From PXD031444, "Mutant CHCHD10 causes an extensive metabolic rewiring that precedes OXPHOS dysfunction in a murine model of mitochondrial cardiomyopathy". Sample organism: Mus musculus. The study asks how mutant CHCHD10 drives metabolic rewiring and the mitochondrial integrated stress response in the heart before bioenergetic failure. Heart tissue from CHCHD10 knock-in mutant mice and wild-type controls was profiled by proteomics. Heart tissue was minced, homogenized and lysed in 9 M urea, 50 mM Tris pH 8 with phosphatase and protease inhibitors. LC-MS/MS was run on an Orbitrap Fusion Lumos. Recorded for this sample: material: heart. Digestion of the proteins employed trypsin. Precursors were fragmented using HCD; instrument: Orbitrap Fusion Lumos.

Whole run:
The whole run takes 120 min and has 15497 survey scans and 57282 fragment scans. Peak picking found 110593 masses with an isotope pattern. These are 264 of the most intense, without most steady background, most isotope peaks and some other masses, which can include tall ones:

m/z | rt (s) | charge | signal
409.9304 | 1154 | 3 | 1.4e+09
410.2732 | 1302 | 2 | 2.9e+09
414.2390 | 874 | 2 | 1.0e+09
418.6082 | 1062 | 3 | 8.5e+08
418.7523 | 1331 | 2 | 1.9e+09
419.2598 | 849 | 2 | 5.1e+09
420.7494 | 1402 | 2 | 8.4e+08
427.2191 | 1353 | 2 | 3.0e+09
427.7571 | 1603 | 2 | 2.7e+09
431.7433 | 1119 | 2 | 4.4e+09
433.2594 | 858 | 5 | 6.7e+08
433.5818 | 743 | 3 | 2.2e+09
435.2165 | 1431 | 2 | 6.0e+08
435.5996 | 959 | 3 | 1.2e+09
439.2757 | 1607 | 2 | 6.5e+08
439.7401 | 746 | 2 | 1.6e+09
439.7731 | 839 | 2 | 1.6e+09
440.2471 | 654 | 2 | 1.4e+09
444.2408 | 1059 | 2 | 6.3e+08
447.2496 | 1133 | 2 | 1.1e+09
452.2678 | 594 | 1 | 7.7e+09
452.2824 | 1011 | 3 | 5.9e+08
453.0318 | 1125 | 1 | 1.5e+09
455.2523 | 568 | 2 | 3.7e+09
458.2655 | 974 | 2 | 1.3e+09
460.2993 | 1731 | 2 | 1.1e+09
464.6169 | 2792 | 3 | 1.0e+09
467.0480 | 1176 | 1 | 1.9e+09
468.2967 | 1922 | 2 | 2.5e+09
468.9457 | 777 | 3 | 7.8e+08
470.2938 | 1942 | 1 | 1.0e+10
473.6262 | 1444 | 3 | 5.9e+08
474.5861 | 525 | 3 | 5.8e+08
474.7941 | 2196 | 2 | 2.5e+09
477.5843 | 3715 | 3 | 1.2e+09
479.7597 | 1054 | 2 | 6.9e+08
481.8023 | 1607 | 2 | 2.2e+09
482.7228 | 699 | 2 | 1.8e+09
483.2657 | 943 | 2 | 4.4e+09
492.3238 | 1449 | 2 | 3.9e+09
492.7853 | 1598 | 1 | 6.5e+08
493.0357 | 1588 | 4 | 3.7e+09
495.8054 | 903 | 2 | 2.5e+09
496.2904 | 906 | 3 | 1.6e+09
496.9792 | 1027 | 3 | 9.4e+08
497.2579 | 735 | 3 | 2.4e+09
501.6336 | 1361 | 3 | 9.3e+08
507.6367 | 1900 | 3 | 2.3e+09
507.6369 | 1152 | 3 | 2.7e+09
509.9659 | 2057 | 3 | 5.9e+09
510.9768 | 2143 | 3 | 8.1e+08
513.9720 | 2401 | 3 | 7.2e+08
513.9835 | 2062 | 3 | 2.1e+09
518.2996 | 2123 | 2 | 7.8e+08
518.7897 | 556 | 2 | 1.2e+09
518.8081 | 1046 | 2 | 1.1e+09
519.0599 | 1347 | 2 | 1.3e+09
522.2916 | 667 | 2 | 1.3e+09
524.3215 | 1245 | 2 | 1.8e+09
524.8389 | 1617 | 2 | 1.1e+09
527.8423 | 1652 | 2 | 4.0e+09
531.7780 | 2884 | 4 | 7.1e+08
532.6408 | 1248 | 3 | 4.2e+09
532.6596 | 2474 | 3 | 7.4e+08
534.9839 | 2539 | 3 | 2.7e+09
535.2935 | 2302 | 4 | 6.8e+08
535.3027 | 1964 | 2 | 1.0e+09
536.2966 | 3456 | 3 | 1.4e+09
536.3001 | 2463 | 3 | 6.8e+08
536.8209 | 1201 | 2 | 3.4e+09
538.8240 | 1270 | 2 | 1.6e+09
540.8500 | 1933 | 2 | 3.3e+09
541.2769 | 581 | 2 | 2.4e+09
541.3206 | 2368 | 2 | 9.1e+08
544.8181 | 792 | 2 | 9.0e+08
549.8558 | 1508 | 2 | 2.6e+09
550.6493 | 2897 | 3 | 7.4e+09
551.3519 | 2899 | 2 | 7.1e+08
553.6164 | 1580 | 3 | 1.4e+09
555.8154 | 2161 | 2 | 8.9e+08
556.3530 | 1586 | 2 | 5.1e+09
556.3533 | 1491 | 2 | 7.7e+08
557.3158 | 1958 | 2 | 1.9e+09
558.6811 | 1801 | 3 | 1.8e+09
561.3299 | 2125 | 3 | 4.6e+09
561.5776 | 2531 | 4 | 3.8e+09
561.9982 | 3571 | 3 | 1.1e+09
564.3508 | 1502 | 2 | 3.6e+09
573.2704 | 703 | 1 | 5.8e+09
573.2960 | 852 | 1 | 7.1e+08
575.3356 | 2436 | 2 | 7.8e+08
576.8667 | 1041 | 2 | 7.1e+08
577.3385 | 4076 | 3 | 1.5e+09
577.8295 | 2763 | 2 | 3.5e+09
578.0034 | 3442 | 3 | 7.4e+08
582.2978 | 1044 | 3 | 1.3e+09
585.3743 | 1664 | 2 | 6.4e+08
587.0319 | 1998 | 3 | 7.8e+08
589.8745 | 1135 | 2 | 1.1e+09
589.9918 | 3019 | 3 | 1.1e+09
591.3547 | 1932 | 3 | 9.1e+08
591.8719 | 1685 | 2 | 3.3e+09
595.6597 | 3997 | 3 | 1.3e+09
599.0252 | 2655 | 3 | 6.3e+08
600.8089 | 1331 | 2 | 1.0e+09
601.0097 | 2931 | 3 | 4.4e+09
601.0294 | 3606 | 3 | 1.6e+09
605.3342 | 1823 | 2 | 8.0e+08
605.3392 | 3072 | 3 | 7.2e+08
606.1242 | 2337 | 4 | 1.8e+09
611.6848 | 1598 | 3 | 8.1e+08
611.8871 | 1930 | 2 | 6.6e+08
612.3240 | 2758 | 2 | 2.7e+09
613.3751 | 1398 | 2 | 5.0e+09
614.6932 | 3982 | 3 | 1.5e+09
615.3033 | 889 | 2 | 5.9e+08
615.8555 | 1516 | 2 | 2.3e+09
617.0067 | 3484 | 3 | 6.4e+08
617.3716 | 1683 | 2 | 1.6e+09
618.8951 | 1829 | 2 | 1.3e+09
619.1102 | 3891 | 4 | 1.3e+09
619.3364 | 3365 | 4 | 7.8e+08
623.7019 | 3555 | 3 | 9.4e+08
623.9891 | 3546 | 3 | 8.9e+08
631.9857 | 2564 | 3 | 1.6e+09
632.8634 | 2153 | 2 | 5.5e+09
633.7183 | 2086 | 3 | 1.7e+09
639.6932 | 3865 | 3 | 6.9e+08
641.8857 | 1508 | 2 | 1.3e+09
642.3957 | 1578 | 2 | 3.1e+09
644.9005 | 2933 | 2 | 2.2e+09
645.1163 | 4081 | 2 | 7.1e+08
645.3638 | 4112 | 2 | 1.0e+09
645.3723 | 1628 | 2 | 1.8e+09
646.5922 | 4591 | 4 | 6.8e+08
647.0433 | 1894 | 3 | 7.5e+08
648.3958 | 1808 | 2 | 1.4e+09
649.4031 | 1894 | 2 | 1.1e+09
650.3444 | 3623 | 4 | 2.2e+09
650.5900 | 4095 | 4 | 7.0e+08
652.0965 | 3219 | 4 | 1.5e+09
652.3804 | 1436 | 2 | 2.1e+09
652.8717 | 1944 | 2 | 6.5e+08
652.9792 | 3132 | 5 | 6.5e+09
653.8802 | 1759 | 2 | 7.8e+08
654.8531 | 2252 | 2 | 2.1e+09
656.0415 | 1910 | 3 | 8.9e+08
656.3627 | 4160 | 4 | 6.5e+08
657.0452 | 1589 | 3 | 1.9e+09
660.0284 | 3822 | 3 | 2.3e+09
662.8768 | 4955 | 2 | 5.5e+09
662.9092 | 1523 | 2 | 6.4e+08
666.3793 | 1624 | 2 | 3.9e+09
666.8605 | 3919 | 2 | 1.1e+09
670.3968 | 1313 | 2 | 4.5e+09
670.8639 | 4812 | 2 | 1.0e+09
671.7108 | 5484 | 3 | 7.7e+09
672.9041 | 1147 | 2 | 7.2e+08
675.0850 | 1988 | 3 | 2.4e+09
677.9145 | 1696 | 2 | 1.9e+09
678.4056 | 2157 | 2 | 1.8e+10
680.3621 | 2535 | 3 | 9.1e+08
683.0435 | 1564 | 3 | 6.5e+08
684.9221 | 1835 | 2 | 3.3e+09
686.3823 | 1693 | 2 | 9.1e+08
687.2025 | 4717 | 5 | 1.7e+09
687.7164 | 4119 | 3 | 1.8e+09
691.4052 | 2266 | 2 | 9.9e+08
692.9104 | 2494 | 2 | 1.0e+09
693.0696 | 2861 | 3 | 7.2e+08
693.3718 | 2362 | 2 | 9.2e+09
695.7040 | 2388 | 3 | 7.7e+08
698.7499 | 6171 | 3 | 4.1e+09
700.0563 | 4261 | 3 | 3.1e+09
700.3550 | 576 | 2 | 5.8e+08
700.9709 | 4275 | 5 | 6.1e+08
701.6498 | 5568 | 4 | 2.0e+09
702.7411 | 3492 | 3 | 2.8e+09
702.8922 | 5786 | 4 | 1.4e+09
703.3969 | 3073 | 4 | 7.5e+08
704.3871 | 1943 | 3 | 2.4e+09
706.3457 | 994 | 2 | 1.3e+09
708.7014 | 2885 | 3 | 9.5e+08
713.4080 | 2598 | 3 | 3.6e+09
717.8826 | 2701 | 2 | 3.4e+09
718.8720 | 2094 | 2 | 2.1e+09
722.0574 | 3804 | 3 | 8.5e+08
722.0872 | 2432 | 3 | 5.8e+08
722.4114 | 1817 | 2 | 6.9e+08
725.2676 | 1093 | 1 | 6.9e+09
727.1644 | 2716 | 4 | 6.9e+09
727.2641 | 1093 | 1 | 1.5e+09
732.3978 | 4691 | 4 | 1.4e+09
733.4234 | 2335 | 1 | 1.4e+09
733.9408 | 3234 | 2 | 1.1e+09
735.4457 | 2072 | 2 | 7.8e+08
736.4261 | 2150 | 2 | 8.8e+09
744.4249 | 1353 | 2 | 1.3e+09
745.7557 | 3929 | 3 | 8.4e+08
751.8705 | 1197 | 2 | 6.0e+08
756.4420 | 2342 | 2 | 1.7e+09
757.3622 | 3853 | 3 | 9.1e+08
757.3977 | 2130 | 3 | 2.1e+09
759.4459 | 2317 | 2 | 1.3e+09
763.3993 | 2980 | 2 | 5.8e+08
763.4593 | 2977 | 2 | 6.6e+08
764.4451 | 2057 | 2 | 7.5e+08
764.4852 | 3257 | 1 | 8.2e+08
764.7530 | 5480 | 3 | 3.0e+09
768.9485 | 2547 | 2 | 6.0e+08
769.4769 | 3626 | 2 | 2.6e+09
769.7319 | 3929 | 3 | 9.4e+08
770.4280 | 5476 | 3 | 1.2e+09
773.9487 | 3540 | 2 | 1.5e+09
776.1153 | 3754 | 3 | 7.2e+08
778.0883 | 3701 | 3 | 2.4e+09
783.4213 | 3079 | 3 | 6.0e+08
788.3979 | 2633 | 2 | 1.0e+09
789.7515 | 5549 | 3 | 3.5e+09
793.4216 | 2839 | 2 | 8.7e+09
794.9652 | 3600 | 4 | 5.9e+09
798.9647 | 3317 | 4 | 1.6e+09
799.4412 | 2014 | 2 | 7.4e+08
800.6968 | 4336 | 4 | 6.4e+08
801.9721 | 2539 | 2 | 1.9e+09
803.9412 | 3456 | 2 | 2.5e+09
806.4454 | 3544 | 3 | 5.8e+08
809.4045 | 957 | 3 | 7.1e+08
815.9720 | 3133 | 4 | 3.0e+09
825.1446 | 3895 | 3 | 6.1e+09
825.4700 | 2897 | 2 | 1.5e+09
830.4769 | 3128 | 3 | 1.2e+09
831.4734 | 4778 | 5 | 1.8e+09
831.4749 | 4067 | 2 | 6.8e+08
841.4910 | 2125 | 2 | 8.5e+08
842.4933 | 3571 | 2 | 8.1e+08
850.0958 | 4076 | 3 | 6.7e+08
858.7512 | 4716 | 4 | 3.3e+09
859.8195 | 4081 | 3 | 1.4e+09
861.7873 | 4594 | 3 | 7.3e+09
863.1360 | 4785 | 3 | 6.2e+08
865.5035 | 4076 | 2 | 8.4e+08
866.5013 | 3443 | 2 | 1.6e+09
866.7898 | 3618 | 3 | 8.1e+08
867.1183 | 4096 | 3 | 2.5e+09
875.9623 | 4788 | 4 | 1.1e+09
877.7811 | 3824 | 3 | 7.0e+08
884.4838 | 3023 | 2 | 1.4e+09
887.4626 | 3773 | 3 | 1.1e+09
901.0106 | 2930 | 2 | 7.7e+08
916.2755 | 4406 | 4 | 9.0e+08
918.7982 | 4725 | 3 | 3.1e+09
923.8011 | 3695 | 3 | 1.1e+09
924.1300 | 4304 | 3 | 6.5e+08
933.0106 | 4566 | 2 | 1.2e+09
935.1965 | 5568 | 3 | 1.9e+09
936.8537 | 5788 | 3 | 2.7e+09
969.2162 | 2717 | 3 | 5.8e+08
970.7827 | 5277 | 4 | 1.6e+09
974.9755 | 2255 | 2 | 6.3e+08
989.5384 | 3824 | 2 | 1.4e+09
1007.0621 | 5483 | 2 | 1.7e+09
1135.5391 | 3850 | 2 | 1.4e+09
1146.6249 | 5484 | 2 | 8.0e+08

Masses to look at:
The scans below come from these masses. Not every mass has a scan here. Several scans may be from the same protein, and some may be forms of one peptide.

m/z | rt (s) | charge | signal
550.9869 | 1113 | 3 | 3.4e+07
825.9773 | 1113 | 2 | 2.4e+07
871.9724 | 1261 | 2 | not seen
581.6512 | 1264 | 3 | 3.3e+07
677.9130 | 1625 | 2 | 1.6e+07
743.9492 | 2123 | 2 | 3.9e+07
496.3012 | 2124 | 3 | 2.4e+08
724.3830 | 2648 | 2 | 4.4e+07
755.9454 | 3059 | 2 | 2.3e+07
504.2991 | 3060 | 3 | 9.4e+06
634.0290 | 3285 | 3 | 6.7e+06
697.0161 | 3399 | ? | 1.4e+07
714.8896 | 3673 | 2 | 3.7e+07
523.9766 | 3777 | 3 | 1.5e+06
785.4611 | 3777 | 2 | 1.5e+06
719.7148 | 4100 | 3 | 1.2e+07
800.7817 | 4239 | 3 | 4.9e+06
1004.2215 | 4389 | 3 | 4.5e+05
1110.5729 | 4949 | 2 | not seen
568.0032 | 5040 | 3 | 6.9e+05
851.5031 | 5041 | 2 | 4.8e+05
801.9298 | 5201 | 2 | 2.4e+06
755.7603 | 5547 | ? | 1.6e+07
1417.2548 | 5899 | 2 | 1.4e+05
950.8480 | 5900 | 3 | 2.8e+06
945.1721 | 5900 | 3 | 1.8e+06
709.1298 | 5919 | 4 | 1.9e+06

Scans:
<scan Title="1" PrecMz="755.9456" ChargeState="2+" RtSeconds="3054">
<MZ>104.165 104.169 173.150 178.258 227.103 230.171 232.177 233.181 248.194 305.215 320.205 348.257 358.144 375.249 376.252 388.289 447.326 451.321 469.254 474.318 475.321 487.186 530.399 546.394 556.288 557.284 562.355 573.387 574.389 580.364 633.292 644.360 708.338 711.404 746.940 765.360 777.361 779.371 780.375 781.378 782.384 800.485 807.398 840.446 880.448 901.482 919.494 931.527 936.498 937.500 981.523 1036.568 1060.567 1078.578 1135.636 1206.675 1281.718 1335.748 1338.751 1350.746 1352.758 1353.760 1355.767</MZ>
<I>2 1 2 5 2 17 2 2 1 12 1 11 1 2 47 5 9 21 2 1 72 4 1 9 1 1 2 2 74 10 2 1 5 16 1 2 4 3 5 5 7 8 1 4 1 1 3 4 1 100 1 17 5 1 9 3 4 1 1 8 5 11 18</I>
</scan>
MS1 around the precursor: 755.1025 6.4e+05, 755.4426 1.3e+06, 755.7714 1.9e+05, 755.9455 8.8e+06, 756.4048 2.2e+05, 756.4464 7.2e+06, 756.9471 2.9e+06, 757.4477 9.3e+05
Interpreted peaks: y1 +K(tmtpro) at 451.321, y2 +E at 580.364, y3 +M at 711.404, y4 +E at 840.446, y5 +P at 937.500, y5^2+ at 469.254, y6 +V at 1036.568, y7 +V at 1135.636, b1 +(tmtpro)-A at 376.252, b2 +V at 475.321, b3 +V at 574.389, b5 +PE at 800.485, b6 +M at 931.527, b7 +E at 1060.567, y2-H2O at 562.355, y5-H2O at 919.494, a1 at 348.257, a2 at 447.326, a3 at 546.394, precursor-H2O^2+ at 746.940, int(PE) at 227.103, int(PEM) at 358.144, int(PEME) at 487.186, whole tag at 305.215
Sequence: (tmtpro)-AVVPEMEK(tmtpro)
Conf.: high
Lower-ranked matches: n/a

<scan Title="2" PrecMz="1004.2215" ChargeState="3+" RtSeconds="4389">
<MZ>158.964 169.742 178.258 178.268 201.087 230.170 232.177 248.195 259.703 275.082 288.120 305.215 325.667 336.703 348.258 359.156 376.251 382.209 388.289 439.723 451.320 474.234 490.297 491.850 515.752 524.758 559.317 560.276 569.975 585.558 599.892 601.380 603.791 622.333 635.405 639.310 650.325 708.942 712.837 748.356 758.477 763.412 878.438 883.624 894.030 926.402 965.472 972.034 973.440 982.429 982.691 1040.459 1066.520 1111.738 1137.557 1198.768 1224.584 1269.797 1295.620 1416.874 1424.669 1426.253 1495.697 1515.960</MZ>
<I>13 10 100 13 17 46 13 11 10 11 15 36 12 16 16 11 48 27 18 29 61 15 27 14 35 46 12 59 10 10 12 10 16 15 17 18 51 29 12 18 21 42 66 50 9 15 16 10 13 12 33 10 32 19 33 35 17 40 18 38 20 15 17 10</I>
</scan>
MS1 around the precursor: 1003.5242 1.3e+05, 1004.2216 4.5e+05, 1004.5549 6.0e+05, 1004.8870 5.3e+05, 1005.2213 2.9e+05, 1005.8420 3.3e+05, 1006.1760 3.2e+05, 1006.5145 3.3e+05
Interpreted peaks: y1 +K(tmtpro) at 451.320, y2 +K(tmtpro) at 883.624, y3 +V at 982.691, y3^2+ at 491.850, y4 +E at 1111.738, y5 +S at 1198.768, y5^2+ at 599.892, y6 +A at 1269.797, y6^2+ at 635.405, y7 +F at 1416.874, y7^2+ at 708.942, y8 +V at 1515.960, y8^2+ at 758.477, y11^2+ +AEA at 894.030, b1 +(tmtpro)-A at 376.251, b2 +N at 490.297, b3 +C(cam) at 650.325, b4 +I at 763.412, b5 +D at 878.438, b6 +S at 965.472, b7 +T at 1066.520, b8 +A at 1137.557, b9 +S at 1224.584, b10 +A at 1295.620, b11 +E at 1424.669, b12 +A at 1495.697, a1 at 348.258, a3 at 622.333, int(AE) at 201.087, int(NC(cam)) at 275.082, int(SAE) at 288.120, int(ASAE) at 359.156, whole tag at 305.215
Sequence: (tmtpro)-ANC(cam)IDSTASAEAVFASEVK(tmtpro)K(tmtpro)
Conf.: high
Lower-ranked matches: n/a

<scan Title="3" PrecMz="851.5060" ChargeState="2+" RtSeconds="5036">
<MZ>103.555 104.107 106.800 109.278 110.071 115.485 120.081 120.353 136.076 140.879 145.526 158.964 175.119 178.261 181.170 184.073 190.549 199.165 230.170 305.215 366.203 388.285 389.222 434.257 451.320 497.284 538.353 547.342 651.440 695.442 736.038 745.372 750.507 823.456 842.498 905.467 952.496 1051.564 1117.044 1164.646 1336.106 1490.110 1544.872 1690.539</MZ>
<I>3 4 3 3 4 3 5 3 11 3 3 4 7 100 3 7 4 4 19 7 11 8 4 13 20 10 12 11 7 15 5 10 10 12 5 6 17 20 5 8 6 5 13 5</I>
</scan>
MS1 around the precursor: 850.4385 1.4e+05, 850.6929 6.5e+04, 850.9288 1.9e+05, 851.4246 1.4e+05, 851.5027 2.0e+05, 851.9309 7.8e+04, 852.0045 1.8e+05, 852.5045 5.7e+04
Interpreted peaks: y1 +K(tmtpro) at 451.320, y2 +S at 538.353, y3 +I at 651.440, y4 +V at 750.507, b1 +(tmtpro)-E at 434.257, b2 +L at 547.342, b4 +FE at 823.456, b5 +E at 952.496, b6 +V at 1051.564, b7 +I at 1164.646, precursor-H2O^2+ at 842.498, imm(F) at 120.081, whole tag at 305.215
Sequence: (tmtpro)-ELFEEVISK(tmtpro)
Conf.: fairly high
Lower-ranked matches: n/a

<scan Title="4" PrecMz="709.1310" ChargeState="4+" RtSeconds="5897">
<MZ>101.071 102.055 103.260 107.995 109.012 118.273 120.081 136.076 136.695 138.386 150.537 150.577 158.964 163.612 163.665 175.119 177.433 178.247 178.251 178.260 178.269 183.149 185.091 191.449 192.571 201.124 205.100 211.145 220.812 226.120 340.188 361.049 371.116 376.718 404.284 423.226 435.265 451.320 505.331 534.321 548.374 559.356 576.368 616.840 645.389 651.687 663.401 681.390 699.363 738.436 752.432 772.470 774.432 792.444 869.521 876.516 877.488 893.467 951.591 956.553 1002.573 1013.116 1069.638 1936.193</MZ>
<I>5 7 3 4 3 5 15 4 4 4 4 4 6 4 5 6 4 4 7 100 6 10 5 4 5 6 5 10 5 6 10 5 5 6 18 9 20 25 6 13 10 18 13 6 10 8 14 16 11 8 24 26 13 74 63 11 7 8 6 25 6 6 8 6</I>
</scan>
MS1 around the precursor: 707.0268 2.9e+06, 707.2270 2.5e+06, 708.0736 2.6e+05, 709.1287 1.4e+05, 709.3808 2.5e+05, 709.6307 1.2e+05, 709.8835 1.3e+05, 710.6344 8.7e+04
Interpreted peaks: y1 +R at 175.119, y5 at 559.356, y8 +GGV at 772.470, y9 +P at 869.521, y9^2+ at 435.265, y10 +S at 956.553, y11 +L at 1069.638, b1 +(tmtpro)-V at 404.284, b2 +T at 505.331, b3 +A at 576.368, b4 +S at 663.401, b5 +E at 792.444, b7 +PL at 1002.573, b4-H2O at 645.389, b5-H2O at 774.432, a3 at 548.374, int(PL-CO) at 183.149, int(SP) at 185.091, int(LS) at 201.124, int(PL) at 211.145, int(EPL) at 340.188, imm(E) at 102.055
Sequence: (tmtpro)-VTASEPLETMGSEGALSPGGVASLLR
Conf.: fairly high
Lower-ranked matches: n/a

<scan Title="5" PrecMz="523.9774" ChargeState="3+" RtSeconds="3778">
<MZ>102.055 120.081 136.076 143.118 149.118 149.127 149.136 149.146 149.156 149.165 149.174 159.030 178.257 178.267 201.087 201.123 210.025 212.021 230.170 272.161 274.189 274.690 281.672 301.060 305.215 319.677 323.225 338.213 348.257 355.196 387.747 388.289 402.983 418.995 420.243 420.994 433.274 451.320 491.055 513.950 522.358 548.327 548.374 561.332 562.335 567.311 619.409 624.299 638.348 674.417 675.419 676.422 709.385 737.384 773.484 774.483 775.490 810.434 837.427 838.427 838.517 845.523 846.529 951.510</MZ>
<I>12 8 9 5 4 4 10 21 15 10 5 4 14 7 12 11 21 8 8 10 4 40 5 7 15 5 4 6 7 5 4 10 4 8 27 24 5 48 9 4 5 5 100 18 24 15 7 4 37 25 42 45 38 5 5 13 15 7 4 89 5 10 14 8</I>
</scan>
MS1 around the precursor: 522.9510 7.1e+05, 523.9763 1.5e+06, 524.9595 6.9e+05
Interpreted peaks: y1 +K(tmtpro) at 451.320, y2 +P at 548.374, y2^2+ at 274.690, y3 +A at 619.409, b1 +(tmtpro)-N(deam) at 420.243, b2 +F at 567.311, b3 +A at 638.348, b4 +A at 709.385, b5 +E at 838.427, b6 +L at 951.510, a5 at 810.434, int(AE) at 201.087, imm(E) at 102.055, imm(F) at 120.081, whole tag at 305.215
Sequence: (tmtpro)-N(deam)FAAELAPK(tmtpro)
Conf.: high
Lower-ranked matches: n/a

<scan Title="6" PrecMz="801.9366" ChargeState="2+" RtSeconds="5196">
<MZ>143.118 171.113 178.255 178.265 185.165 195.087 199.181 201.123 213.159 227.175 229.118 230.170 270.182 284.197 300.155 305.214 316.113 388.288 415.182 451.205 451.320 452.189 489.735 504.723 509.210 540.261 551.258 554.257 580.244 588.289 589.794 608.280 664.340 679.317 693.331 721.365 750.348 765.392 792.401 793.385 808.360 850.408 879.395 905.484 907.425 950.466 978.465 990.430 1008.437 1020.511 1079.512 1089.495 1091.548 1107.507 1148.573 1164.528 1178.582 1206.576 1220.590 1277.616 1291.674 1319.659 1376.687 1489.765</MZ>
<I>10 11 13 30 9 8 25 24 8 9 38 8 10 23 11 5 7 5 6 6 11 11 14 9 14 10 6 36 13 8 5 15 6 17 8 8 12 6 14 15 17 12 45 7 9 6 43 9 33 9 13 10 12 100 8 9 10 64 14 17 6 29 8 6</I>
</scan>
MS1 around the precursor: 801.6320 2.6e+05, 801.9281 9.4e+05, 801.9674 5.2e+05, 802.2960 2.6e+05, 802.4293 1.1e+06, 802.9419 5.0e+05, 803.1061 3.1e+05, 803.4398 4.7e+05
Interpreted peaks: -
Sequence: none found

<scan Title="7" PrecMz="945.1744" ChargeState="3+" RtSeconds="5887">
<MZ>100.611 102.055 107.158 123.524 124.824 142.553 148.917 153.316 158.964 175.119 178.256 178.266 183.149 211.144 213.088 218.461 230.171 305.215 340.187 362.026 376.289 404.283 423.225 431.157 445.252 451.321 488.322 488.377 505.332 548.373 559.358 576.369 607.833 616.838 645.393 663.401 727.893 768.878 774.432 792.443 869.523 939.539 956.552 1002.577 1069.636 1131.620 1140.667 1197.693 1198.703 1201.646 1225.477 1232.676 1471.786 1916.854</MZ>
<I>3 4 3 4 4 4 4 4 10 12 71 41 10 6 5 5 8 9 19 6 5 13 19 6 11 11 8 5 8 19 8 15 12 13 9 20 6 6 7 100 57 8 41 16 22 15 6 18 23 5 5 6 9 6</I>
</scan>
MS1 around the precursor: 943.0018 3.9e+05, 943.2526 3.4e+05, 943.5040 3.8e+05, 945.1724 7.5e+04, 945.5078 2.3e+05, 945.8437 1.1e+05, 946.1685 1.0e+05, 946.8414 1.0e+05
The same neutral mass as scan 4, in a different charge state and at about the same time. The peaks in common include scan 4's b4, b5, b7, y1, y5, y9, y10 and y11.
Interpreted peaks: y1 +R at 175.119, y4 +SLL at 488.322, y5 +A at 559.358, y9 at 869.523, y10 +S at 956.552, y11 +L at 1069.636, y12 +A at 1140.667, y13 +G at 1197.693, b1 +(tmtpro)-V at 404.283, b2 +T at 505.332, b3 +A at 576.369, b4 +S at 663.401, b5 +E at 792.443, b7 +PL at 1002.577, b8 +E at 1131.620, b9 +T at 1232.676, y10-NH3 at 939.539, b4-H2O at 645.393, b5-H2O at 774.432, a1 at 376.289, a3 at 548.373, int(PL-CO) at 183.149, int(PL) at 211.144, int(EPL) at 340.187, imm(E) at 102.055, whole tag at 305.215, y13 isotope at 1198.703
Sequence: (tmtpro)-VTASEPLETMGSEGALSPGGVASLLR
Conf.: high
Lower-ranked matches: n/a

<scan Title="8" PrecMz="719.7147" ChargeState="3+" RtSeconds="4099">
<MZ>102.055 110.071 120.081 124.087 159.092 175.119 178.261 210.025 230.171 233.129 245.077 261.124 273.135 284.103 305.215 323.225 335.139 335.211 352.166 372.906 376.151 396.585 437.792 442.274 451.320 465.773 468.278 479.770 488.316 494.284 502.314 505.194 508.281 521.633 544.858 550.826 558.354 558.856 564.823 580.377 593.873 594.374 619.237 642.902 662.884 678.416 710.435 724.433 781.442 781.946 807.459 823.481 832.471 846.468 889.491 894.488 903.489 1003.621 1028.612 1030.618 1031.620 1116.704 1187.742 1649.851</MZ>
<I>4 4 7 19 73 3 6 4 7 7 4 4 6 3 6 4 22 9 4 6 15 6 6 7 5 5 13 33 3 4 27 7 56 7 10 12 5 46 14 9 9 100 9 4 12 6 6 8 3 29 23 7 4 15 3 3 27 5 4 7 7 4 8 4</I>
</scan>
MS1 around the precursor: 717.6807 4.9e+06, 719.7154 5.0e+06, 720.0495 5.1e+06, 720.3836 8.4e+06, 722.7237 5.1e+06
Interpreted peaks: y2 +WF at 352.166, b1 +(tmtpro)-H at 442.274, b2^2+ +K(tmtpro) at 437.792, b3 +E at 1003.621, b3^2+ at 502.314, b4 +L at 1116.704, b4^2+ at 558.856, b5 +A at 1187.742, b5^2+ at 594.374, b6^2+ +P at 642.902, b7^2+ +Y at 724.433, b8^2+ +D at 781.946, b9^2+ +E at 846.468, b10^2+ +N at 903.489, b10-H2O^2+ at 894.488, int(PY-CO) at 233.129, int(DE) at 245.077, int(PY) at 261.124, int(PYD) at 376.151, int(PYDE) at 505.194, int(PYDEN) at 619.237, imm(E) at 102.055, imm(H) at 110.071, imm(F) at 120.081, imm(W) at 159.092, whole tag at 305.215
Sequence: (tmtpro)-HK(tmtpro)ELAPYDENWF
Conf.: high
Lower-ranked matches: n/a

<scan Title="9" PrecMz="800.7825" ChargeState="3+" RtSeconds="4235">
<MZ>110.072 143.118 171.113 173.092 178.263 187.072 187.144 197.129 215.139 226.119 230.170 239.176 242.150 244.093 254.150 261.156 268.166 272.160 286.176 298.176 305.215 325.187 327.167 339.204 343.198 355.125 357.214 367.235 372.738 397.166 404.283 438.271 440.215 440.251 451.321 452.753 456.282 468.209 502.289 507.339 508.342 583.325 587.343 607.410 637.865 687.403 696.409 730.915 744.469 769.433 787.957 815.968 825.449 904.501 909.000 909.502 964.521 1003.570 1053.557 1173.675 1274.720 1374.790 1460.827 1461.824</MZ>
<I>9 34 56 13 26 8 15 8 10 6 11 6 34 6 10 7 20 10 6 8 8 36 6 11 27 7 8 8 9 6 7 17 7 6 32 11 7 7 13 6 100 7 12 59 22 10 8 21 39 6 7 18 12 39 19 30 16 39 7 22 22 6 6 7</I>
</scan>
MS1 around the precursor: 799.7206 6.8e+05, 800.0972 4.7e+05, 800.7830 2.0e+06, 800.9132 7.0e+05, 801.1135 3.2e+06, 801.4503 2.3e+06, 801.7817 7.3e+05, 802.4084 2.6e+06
Interpreted peaks: y1 +K(tmtpro) at 451.321, y2 +G at 508.342, y3 +V at 607.410, y4 +H at 744.469, y4^2+ at 372.738, y5 +C(cam) at 904.501, y5^2+ at 452.753, y6 +V at 1003.570, y6^2+ at 502.289, y8 +GI at 1173.675, y8^2+ at 587.343, y9 +T at 1274.720, y9^2+ at 637.865, y10^2+ +V at 687.403, y11 +S at 1460.827, y11^2+ at 730.915, y13^2+ +GL at 815.968, y15^2+ +GE at 909.000, b2 +AV at 171.113, b3 +A at 242.150, b4 +T at 343.198, b5 +L at 456.282, y16-NH3^2+ at 964.521, b4-H2O at 325.187, b5-H2O at 438.271, a2 at 143.118, int(AT) at 173.092, int(GE) at 187.072, int(TL-CO) at 187.144, int(TL-H2O) at 197.129, int(TL) at 215.139, int(GEG) at 244.093, int(VAT-H2O) at 254.150, int(ATL-H2O) at 268.166, int(VAT) at 272.160, int(ATL) at 286.176, int(GLSV) at 357.214, int(VC(cam)H) at 397.166, imm(H) at 110.072, whole tag at 305.215, y15^2+ isotope at 909.502, y11 isotope at 1461.824
Sequence: AVATLQGEGLSVTGIVC(cam)HVGK(tmtpro)
Conf.: high
Lower-ranked matches: n/a

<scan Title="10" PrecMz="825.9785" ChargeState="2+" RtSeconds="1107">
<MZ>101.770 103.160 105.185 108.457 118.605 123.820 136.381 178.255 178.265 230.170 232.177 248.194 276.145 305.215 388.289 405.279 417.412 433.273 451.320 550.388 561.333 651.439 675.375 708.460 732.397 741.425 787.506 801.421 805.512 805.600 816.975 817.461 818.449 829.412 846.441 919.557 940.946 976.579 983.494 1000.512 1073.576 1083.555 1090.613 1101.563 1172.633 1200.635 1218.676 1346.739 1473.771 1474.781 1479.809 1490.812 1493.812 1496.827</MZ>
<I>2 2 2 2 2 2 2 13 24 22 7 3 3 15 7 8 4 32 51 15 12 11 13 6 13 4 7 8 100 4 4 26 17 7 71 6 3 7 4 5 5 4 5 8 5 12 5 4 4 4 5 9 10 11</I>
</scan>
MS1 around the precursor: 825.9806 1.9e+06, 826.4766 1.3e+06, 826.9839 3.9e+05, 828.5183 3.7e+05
Interpreted peaks: y1 +K(tmtpro) at 451.320, y2 +V at 550.388, y3 +T at 651.439, y4 +G at 708.460, y5 +P at 805.512, y6 +N at 919.557, y7 +G at 976.579, y8 +N at 1090.613, y9 +Q at 1218.676, b1 +(tmtpro)-Q at 433.273, b2 +Q at 561.333, b3 +N at 675.375, b4 +G at 732.397, b5 +N at 846.441, b7 +PG at 1000.512, b8 +T at 1101.563, b9 +V at 1200.635, y5-H2O at 787.506, b5-NH3 at 829.412, b7-NH3 at 983.494, b8-H2O at 1083.555, a1 at 405.279, a5 at 818.449, a9 at 1172.633, precursor-H2O^2+ at 816.975, precursor-NH3^2+ at 817.461, whole tag at 305.215
Sequence: (tmtpro)-QQNGNPGTVK(tmtpro)
Conf.: high
Lower-ranked matches: n/a

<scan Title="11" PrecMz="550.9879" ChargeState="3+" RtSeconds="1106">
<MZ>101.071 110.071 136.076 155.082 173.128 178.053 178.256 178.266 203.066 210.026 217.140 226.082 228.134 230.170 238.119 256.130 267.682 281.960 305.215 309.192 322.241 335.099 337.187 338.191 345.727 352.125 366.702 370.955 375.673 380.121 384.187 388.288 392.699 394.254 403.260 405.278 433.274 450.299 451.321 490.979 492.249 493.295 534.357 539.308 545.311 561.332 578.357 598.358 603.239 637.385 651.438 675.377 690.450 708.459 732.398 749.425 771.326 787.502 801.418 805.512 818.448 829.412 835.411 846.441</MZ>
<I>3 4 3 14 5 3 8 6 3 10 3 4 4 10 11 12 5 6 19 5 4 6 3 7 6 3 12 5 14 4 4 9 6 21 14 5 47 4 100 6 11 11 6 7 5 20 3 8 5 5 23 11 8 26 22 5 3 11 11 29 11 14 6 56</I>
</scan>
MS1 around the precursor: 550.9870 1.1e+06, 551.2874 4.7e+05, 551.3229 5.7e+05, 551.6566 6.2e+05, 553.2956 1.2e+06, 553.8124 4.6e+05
The same neutral mass as scan 10, at another charge and at about the same time. The peaks in common include that scan's b2, b3, b4, b5, y1, y3, y4 and y5.
Interpreted peaks: y1 +K(tmtpro) at 451.321, y3 +TV at 651.438, y4 +G at 708.459, y5 +P at 805.512, y5^2+ at 403.260, b1 +(tmtpro)-Q at 433.274, b2 +Q at 561.332, b3 +N at 675.377, b4 +G at 732.398, b5 +N at 846.441, y4-H2O at 690.450, y4-H2O^2+ at 345.727, y5-H2O at 787.502, y5-H2O^2+ at 394.254, b5-NH3 at 829.412, a1 at 405.278, a5 at 818.448, precursor-NH3^3+ at 545.311, int(PG) at 155.082, int(PGT-H2O) at 238.119, int(PGT) at 256.130, imm(Q) at 101.071, whole tag at 305.215
Sequence: (tmtpro)-QQNGNPGTVK(tmtpro)
Conf.: high
Lower-ranked matches: n/a

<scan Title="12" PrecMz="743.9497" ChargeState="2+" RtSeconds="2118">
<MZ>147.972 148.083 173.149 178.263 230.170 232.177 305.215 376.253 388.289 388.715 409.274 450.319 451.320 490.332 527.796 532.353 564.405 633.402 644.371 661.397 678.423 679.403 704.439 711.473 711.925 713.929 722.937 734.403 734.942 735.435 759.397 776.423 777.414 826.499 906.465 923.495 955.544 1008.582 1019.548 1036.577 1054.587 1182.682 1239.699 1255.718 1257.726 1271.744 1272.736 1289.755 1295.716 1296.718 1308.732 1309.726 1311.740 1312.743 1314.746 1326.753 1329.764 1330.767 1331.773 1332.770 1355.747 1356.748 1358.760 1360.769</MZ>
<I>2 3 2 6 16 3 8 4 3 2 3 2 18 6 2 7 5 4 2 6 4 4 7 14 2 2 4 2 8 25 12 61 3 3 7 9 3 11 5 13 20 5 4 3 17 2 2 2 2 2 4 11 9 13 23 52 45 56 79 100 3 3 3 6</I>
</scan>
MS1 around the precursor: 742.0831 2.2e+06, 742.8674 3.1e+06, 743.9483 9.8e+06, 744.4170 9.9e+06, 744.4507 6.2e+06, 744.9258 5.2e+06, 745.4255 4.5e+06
Interpreted peaks: y1 +K(tmtpro) at 451.320, y2 +I at 564.405, y3 +F at 711.473, y4 +D at 826.499, y5 +E at 955.544, b1 +(tmtpro)-A at 376.253, b2 +R at 532.353, b3 +E at 661.397, b4 +D at 776.423, b4^2+ at 388.715, b5 +F at 923.495, b6 +I at 1036.577, b3-NH3 at 644.371, b4-NH3 at 759.397, b5-NH3 at 906.465, b6-NH3 at 1019.548, a3 at 633.402, a6 at 1008.582, precursor-H2O^2+ at 734.942, precursor-NH3^2+ at 735.435, whole tag at 305.215
Sequence: (tmtpro)-AREDFIK(tmtpro)
Conf.: high
Lower-ranked matches: n/a

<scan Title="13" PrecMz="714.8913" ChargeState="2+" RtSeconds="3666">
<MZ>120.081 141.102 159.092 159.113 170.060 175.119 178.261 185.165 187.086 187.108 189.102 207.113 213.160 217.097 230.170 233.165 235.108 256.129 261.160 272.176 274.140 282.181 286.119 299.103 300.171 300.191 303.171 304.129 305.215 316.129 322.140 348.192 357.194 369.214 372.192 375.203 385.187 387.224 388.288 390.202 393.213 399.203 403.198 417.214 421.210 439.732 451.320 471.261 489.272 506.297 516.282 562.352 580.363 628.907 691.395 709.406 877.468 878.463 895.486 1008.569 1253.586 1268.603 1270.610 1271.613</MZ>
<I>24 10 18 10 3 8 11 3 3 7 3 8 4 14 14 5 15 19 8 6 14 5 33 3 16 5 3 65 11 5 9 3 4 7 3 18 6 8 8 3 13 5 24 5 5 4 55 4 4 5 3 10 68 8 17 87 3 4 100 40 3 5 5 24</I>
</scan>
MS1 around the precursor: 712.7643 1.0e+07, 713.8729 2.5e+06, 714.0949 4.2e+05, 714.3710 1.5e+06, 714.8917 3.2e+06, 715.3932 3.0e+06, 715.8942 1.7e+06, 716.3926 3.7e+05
Interpreted peaks: y1 +K(tmtpro) at 451.320, y2 +E at 580.363, y3 +E at 709.406, y4 +W at 895.486, y5 +L at 1008.569, b2 +FS at 235.108, b3 +S at 322.140, b4 +V at 421.210, y2-H2O at 562.352, y3-H2O at 691.395, y4-H2O at 877.468, y4-NH3 at 878.463, y4-NH3^2+ at 439.732, b2-H2O at 217.097, b3-H2O at 304.129, b4-H2O at 403.198, b5-H2O at 516.282, a2 at 207.113, a4 at 393.213, int(SV-CO) at 159.113, int(VL-CO) at 185.165, int(SV) at 187.108, int(VL) at 213.160, int(SSV-H2O) at 256.129, int(LW-CO) at 272.176, int(SSV) at 274.140, int(SVL-H2O) at 282.181, int(LW) at 300.171, int(SVL) at 300.191, int(WE) at 316.129, int(SSVL) at 387.224, imm(F) at 120.081, imm(W) at 159.092, whole tag at 305.215
Sequence: FSSVLWEEK(tmtpro)
Conf.: high
Lower-ranked matches: n/a

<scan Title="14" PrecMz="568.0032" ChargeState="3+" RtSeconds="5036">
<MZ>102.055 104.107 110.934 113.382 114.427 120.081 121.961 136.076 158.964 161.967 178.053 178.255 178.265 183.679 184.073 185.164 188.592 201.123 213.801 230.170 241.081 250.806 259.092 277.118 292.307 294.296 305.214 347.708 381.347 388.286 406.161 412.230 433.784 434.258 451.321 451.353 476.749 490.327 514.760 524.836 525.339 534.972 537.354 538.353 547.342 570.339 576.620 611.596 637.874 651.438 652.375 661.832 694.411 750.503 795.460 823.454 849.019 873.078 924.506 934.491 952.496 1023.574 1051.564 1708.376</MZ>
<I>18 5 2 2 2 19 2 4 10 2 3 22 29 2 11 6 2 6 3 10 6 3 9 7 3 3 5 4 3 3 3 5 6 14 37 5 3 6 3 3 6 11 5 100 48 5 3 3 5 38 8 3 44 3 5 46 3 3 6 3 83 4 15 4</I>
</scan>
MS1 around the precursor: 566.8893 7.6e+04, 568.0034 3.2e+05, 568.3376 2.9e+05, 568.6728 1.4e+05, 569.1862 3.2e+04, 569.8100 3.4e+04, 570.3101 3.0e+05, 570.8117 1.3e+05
The same neutral mass as scan 3, at another charge and at about the same time. The peaks in common include scan 3's b2, b4, b5, b6, y1, y2, y3 and y4.
Interpreted peaks: y1 +K(tmtpro) at 451.321, y2 +S at 538.353, y3 +I at 651.438, y4 +V at 750.503, b1 +(tmtpro)-E at 434.258, b2 +L at 547.342, b3 +F at 694.411, b4 +E at 823.454, b5 +E at 952.496, b6 +V at 1051.564, b5-H2O at 934.491, a4 at 795.460, a5 at 924.506, a6 at 1023.574, int(IS) at 201.123, int(EE-H2O) at 241.081, int(EE) at 259.092, int(FE) at 277.118, int(FEE) at 406.161, imm(E) at 102.055, imm(F) at 120.081, whole tag at 305.214
Sequence: (tmtpro)-ELFEEVISK(tmtpro)
Conf.: high
Lower-ranked matches: n/a

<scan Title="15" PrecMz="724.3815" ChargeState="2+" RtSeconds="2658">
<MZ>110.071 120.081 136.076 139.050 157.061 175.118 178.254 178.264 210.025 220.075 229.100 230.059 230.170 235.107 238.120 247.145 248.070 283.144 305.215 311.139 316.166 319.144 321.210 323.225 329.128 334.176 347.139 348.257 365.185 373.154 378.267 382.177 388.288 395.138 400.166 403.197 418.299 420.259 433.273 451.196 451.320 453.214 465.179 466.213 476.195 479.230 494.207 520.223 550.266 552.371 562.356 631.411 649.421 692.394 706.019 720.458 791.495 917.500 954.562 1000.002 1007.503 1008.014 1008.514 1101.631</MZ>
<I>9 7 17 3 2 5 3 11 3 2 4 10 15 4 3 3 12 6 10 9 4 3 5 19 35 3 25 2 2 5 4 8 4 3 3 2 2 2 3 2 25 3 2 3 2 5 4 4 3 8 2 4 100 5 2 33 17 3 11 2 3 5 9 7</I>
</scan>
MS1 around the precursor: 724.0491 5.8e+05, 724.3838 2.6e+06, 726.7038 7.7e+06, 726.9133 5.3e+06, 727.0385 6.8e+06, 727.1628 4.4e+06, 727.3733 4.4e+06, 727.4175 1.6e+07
Interpreted peaks: y1 +K(tmtpro) at 451.320, y2 +T at 552.371, y3 +P at 649.421, y4 +A at 720.458, y5 +A at 791.495, y6 +Y at 954.562, y7 +F at 1101.631, b2 +C(cam)S at 248.070, b3 +V at 347.139, b4 +F at 494.207, y3-H2O at 631.411, b2-H2O at 230.059, b3-H2O at 329.128, b4-H2O at 476.195, a2 at 220.075, a3 at 319.144, a4 at 466.213, int(YA) at 235.107, int(VF) at 247.145, int(FY-CO) at 283.144, int(FY) at 311.139, int(SVF-H2O) at 316.166, int(SVF) at 334.176, int(FYA) at 382.177, int(YAAP) at 403.197, int(FYAA) at 453.214, imm(F) at 120.081, imm(Y) at 136.076, whole tag at 305.215
Sequence: C(cam)SVFYAAPTK(tmtpro)
Conf.: high
Lower-ranked matches: n/a

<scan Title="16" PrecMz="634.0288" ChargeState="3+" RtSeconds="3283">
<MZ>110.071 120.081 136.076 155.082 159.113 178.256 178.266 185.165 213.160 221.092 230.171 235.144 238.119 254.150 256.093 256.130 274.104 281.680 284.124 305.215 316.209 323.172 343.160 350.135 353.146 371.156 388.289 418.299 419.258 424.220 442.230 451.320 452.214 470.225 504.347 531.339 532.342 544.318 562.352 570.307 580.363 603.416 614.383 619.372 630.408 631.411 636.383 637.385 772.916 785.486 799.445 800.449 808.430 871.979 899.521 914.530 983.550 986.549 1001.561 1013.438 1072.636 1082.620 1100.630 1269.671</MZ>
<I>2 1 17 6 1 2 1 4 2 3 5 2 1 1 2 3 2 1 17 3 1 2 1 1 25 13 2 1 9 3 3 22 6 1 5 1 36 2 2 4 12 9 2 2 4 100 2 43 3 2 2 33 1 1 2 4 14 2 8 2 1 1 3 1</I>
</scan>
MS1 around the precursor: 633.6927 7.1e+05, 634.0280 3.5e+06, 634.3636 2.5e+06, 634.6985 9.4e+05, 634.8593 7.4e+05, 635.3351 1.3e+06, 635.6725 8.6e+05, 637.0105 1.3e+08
Interpreted peaks: y1 +K(tmtpro) at 451.320, y2 +E at 580.363, y3 +G at 637.385, y4 +Y at 800.449, y5 +V at 899.521, y6 +S at 986.549, y9 +PGE at 1269.671, b1 +(tmtpro)-N at 419.258, b2 +L at 532.342, b3 +V at 631.411, b5 +PG at 785.486, b6 +E at 914.530, b7 +S at 1001.561, b8 +V at 1100.630, y2-H2O at 562.352, y2-H2O^2+ at 281.680, y3-H2O at 619.372, b3-NH3 at 614.383, b7-H2O at 983.550, b8-H2O at 1082.620, a2 at 504.347, a3 at 603.416, a8 at 1072.636, int(PG) at 155.082, int(LV-CO) at 185.165, int(LV) at 213.160, int(YG) at 221.092, int(VPG) at 254.150, int(GES-H2O) at 256.093, int(GES) at 274.104, int(PGE) at 284.124, int(YGE) at 350.135, int(PGES) at 371.156, int(PGESV) at 470.225, imm(Y) at 136.076, whole tag at 305.215
Sequence: (tmtpro)-NLVPGESVYGEK(tmtpro)
Conf.: high
Lower-ranked matches: n/a

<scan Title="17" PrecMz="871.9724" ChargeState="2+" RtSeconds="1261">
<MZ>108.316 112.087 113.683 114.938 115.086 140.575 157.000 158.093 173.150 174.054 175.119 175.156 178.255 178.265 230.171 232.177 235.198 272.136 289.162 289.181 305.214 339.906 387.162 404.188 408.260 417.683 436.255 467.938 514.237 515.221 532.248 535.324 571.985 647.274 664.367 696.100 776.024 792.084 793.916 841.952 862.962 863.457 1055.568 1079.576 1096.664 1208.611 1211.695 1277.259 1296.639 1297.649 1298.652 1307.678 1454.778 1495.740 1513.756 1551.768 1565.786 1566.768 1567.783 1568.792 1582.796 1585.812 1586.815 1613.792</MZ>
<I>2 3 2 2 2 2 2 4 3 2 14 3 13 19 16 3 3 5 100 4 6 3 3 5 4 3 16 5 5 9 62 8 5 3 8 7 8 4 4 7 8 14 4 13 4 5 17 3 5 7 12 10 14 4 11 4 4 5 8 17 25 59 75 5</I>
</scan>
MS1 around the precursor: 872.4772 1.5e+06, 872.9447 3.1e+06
Interpreted peaks: y1 +R at 175.119, y3 +GG at 289.162, y4 +D at 404.188, y5 +Q at 532.248, y6 +D at 647.274, y7 +K(tmtpro) at 1079.576, y8 +E at 1208.611, y9 +V at 1307.678, b1 +(tmtpro)-M at 436.255, b2 +V at 535.324, b3 +E at 664.367, b4 +K(tmtpro) at 1096.664, b5 +D at 1211.695, b7 +QD at 1454.778, y1-NH3 at 158.093, y3-NH3 at 272.136, y4-NH3 at 387.162, y5-H2O at 514.237, y5-NH3 at 515.221, a1 at 408.260, precursor-H2O^2+ at 862.962, precursor-NH3^2+ at 863.457, imm(R-NH3) at 112.087, whole tag at 305.214
Sequence: (tmtpro)-MVEK(tmtpro)DQDGGR
Conf.: high
Lower-ranked matches: n/a

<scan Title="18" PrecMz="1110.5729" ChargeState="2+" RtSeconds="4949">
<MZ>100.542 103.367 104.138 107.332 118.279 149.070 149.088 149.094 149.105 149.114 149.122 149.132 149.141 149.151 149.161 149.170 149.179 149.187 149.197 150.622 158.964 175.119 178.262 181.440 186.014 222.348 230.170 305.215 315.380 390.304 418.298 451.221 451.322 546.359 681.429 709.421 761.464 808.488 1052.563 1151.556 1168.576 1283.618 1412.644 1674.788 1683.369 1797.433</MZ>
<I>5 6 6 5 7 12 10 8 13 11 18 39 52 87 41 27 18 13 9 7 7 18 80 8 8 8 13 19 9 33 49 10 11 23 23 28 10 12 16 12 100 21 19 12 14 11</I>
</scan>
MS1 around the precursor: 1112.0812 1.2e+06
Interpreted peaks: y1 +R at 175.119, y11 at 1168.576, y12 +D at 1283.618, y13 +E at 1412.644, y15 +YV at 1674.788, b1 +(tmtpro)-L at 418.298, b2 +Q at 546.359, b3 +Y at 709.421, b4 +V at 808.488, b6 +ED at 1052.563, y11-NH3 at 1151.556, a1 at 390.304, a3 at 681.429, whole tag at 305.215
Sequence: (tmtpro)-LQYVEDGVYSMQVASAR
Conf.: fairly high
Lower-ranked matches: n/a

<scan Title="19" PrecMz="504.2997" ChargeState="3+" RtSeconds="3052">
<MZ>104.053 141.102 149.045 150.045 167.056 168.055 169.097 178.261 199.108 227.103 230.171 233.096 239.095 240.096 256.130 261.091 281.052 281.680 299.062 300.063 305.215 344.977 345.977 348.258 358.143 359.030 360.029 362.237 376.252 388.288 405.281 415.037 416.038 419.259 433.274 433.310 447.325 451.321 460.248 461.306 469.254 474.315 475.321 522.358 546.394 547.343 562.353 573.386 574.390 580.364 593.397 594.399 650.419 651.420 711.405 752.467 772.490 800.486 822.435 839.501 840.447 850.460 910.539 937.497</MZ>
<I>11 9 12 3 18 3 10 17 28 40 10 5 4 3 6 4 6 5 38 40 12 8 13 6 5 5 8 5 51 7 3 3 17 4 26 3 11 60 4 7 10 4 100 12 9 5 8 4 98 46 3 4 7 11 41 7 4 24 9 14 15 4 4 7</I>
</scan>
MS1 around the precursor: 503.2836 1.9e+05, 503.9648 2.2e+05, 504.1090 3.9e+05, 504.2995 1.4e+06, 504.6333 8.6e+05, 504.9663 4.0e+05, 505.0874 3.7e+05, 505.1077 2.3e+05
The same neutral mass as scan 1, at another charge and at about the same time. The peaks in common include that scan's b3, b5, y1, y2, y3, y4, y5 and y5^2+.
Interpreted peaks: y1 +K(tmtpro) at 451.321, y2 +E at 580.364, y3 +M at 711.405, y4 +E at 840.447, y5 +P at 937.497, y5^2+ at 469.254, b1 +(tmtpro)-A at 376.252, b2 +V at 475.321, b3 +V at 574.390, b5 +PE at 800.486, y1-H2O at 433.310, y2-H2O at 562.353, y2-H2O^2+ at 281.680, y4-H2O at 822.435, y5-H2O^2+ at 460.248, a1 at 348.258, a2 at 447.325, a3 at 546.394, a5 at 772.490, int(PE-CO) at 199.108, int(PE) at 227.103, int(EM-CO) at 233.096, int(EM) at 261.091, int(PEM) at 358.143, imm(M) at 104.053, whole tag at 305.215
Sequence: (tmtpro)-AVVPEMEK(tmtpro)
Conf.: high
Lower-ranked matches: n/a

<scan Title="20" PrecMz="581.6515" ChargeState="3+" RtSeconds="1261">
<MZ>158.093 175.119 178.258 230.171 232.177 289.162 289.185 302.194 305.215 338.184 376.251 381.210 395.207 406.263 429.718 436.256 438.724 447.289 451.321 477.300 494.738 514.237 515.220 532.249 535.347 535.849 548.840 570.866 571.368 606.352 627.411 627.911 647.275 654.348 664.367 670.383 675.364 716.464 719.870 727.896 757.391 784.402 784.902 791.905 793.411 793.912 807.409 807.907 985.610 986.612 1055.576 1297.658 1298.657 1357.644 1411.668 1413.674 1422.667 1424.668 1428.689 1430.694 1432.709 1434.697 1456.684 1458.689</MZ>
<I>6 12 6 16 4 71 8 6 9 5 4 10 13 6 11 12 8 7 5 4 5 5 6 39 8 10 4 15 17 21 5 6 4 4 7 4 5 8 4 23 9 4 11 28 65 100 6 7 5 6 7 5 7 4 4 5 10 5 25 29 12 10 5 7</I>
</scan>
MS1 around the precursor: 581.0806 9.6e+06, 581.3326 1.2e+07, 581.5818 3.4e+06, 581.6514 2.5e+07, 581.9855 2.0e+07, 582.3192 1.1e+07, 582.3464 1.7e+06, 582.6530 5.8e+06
Same neutral mass as scan 17, at another charge and at about the same time. The peaks in common include scan 17's b1, b3, y1, y3, y5 and y6.
Interpreted peaks: y1 +R at 175.119, y3 +GG at 289.162, y5 +QD at 532.249, y6 +D at 647.275, y9^2+ +VEK(tmtpro) at 654.348, b1 +(tmtpro)-M at 436.256, b3 +VE at 664.367, b4^2+ +K(tmtpro) at 548.840, b5^2+ +D at 606.352, b6^2+ +Q at 670.383, b7^2+ +D at 727.896, y1-NH3 at 158.093, y5-H2O at 514.237, y5-NH3 at 515.220, whole tag at 305.215
Sequence: (tmtpro)-MVEK(tmtpro)DQDGGR
Conf.: high
Lower-ranked matches: n/a

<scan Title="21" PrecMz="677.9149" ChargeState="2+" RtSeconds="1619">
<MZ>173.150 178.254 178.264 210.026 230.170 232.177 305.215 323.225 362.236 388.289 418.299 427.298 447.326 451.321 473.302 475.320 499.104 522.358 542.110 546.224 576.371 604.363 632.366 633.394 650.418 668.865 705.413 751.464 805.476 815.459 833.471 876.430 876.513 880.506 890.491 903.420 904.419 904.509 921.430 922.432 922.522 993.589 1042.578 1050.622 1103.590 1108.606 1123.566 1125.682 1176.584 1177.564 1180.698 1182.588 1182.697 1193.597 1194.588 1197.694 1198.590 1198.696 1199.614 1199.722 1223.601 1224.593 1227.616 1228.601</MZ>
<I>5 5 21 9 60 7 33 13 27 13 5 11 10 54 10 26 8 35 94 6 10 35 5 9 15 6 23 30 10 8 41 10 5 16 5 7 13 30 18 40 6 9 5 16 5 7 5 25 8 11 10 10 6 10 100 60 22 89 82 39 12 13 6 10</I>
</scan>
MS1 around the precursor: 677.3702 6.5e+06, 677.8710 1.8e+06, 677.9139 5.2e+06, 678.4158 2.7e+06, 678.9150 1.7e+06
Interpreted peaks: y1 +K(tmtpro) at 451.321, y2 +A at 522.358, y3 +Q at 650.418, y4 +T at 751.464, y5 +E at 880.506, y6 +L at 993.589, b1 +(tmtpro)-G at 362.236, b2 +L at 475.320, b3 +E at 604.363, b4 +T at 705.413, b5 +Q at 833.471, b6 +A at 904.509, y3-NH3 at 633.394, b5-H2O at 815.459, a2 at 447.326, a3 at 576.371, a5 at 805.476, a6 at 876.513, whole tag at 305.215
Sequence: (tmtpro)-GLETQAK(tmtpro)
Conf.: high
Lower-ranked matches: n/a

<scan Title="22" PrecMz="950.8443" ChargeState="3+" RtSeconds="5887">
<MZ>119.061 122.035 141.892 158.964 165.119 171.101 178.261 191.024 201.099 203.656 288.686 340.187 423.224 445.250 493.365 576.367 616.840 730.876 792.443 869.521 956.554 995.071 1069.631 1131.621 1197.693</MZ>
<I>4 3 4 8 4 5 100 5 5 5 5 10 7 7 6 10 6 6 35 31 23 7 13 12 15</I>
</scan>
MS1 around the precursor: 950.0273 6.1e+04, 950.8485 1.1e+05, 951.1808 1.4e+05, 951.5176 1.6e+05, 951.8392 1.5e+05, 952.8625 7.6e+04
Interpreted peaks: y9 at 869.521, y10 +S at 956.554, y11 +L at 1069.631, y13 +GA at 1197.693, b3 +(tmtpro)-VTA at 576.367, b5 +SE at 792.443, b8 +PLE at 1131.621, int(EPL) at 340.187
Sequence: (tmtpro)-VTASEPLETM(ox)GSEGALSPGGVASLLR at M+1
Conf.: fairly high
Lower-ranked matches: n/a

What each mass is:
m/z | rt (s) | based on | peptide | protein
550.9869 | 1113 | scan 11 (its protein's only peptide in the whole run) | (tmtpro)-QQNGNPGTVK(tmtpro) | Pdlim5 (rests on one peptide)
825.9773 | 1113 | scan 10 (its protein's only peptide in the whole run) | (tmtpro)-QQNGNPGTVK(tmtpro) | Pdlim5 (rests on one peptide)
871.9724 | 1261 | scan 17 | (tmtpro)-MVEK(tmtpro)DQDGGR | Rps19
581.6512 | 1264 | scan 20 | (tmtpro)-MVEK(tmtpro)DQDGGR | Rps19
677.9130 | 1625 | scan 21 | (tmtpro)-GLETQAK(tmtpro) | C4b (or a close relative)
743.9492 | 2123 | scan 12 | (tmtpro)-AREDFIK(tmtpro) | Dhrs4
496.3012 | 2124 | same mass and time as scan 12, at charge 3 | (tmtpro)-AREDFIK(tmtpro) | Dhrs4
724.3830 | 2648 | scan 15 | C(cam)SVFYAAPTK(tmtpro) | C4b (or a close relative)
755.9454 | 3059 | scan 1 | (tmtpro)-AVVPEMEK(tmtpro) | Dhrs4
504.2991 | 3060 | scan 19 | (tmtpro)-AVVPEMEK(tmtpro) | Dhrs4
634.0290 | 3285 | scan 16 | (tmtpro)-NLVPGESVYGEK(tmtpro) | Fbl
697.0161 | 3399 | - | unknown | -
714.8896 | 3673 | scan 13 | FSSVLWEEK(tmtpro) | Dhrs4
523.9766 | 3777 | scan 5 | (tmtpro)-N(deam)FAAELAPK(tmtpro) | Dhrs4
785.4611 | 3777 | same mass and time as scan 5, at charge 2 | (tmtpro)-N(deam)FAAELAPK(tmtpro) | Dhrs4
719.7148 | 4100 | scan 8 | (tmtpro)-HK(tmtpro)ELAPYDENWF | Rps19
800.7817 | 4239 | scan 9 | AVATLQGEGLSVTGIVC(cam)HVGK(tmtpro) | Dhrs4
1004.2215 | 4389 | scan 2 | (tmtpro)-ANC(cam)IDSTASAEAVFASEVK(tmtpro)K(tmtpro) | Fbl
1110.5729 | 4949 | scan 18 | (tmtpro)-LQYVEDGVYSMQVASAR | Ckap4
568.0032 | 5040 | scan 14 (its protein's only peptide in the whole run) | (tmtpro)-ELFEEVISK(tmtpro) | Ube4b (rests on one peptide)
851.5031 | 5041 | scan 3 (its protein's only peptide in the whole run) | (tmtpro)-ELFEEVISK(tmtpro) | Ube4b (rests on one peptide)
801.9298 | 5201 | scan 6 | unknown | -
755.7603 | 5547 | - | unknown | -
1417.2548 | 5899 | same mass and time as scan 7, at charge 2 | (tmtpro)-VTASEPLETMGSEGALSPGGVASLLR | C4b
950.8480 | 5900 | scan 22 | (tmtpro)-VTASEPLETM(ox)GSEGALSPGGVASLLR at M+1 | C4b
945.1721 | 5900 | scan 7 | (tmtpro)-VTASEPLETMGSEGALSPGGVASLLR | C4b
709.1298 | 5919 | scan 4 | (tmtpro)-VTASEPLETMGSEGALSPGGVASLLR | C4b

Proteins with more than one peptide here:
- Scans 1, 5, 9, 12, 13 and 19: 5 peptides of Dehydrogenase/reductase SDR family member 4 (Dhrs4, Q99LB2). These scans cover residues 73-93, 152-159, 196-204 and 220-235 of its 279 residues.
- Scans 2 and 16: 2 peptides of rRNA 2'-O-methyltransferase fibrillarin (Fbl, P35550). These scans cover residues 116-127 and 272-291 of its 327 residues.
- Scans 4, 7, 15, 21 and 22: 3 peptides of Complement C4-B (C4b, P01029). These scans cover residues 296-302, 976-1001 and 1560-1569 of its 1738 residues. 2 of the peptides could also come from a close relative.
- Scans 8, 17 and 20: 2 peptides of Small ribosomal subunit protein eS19 (Rps19, Q9CZX8). These scans cover residues 42-53 and 112-121 of its 145 residues.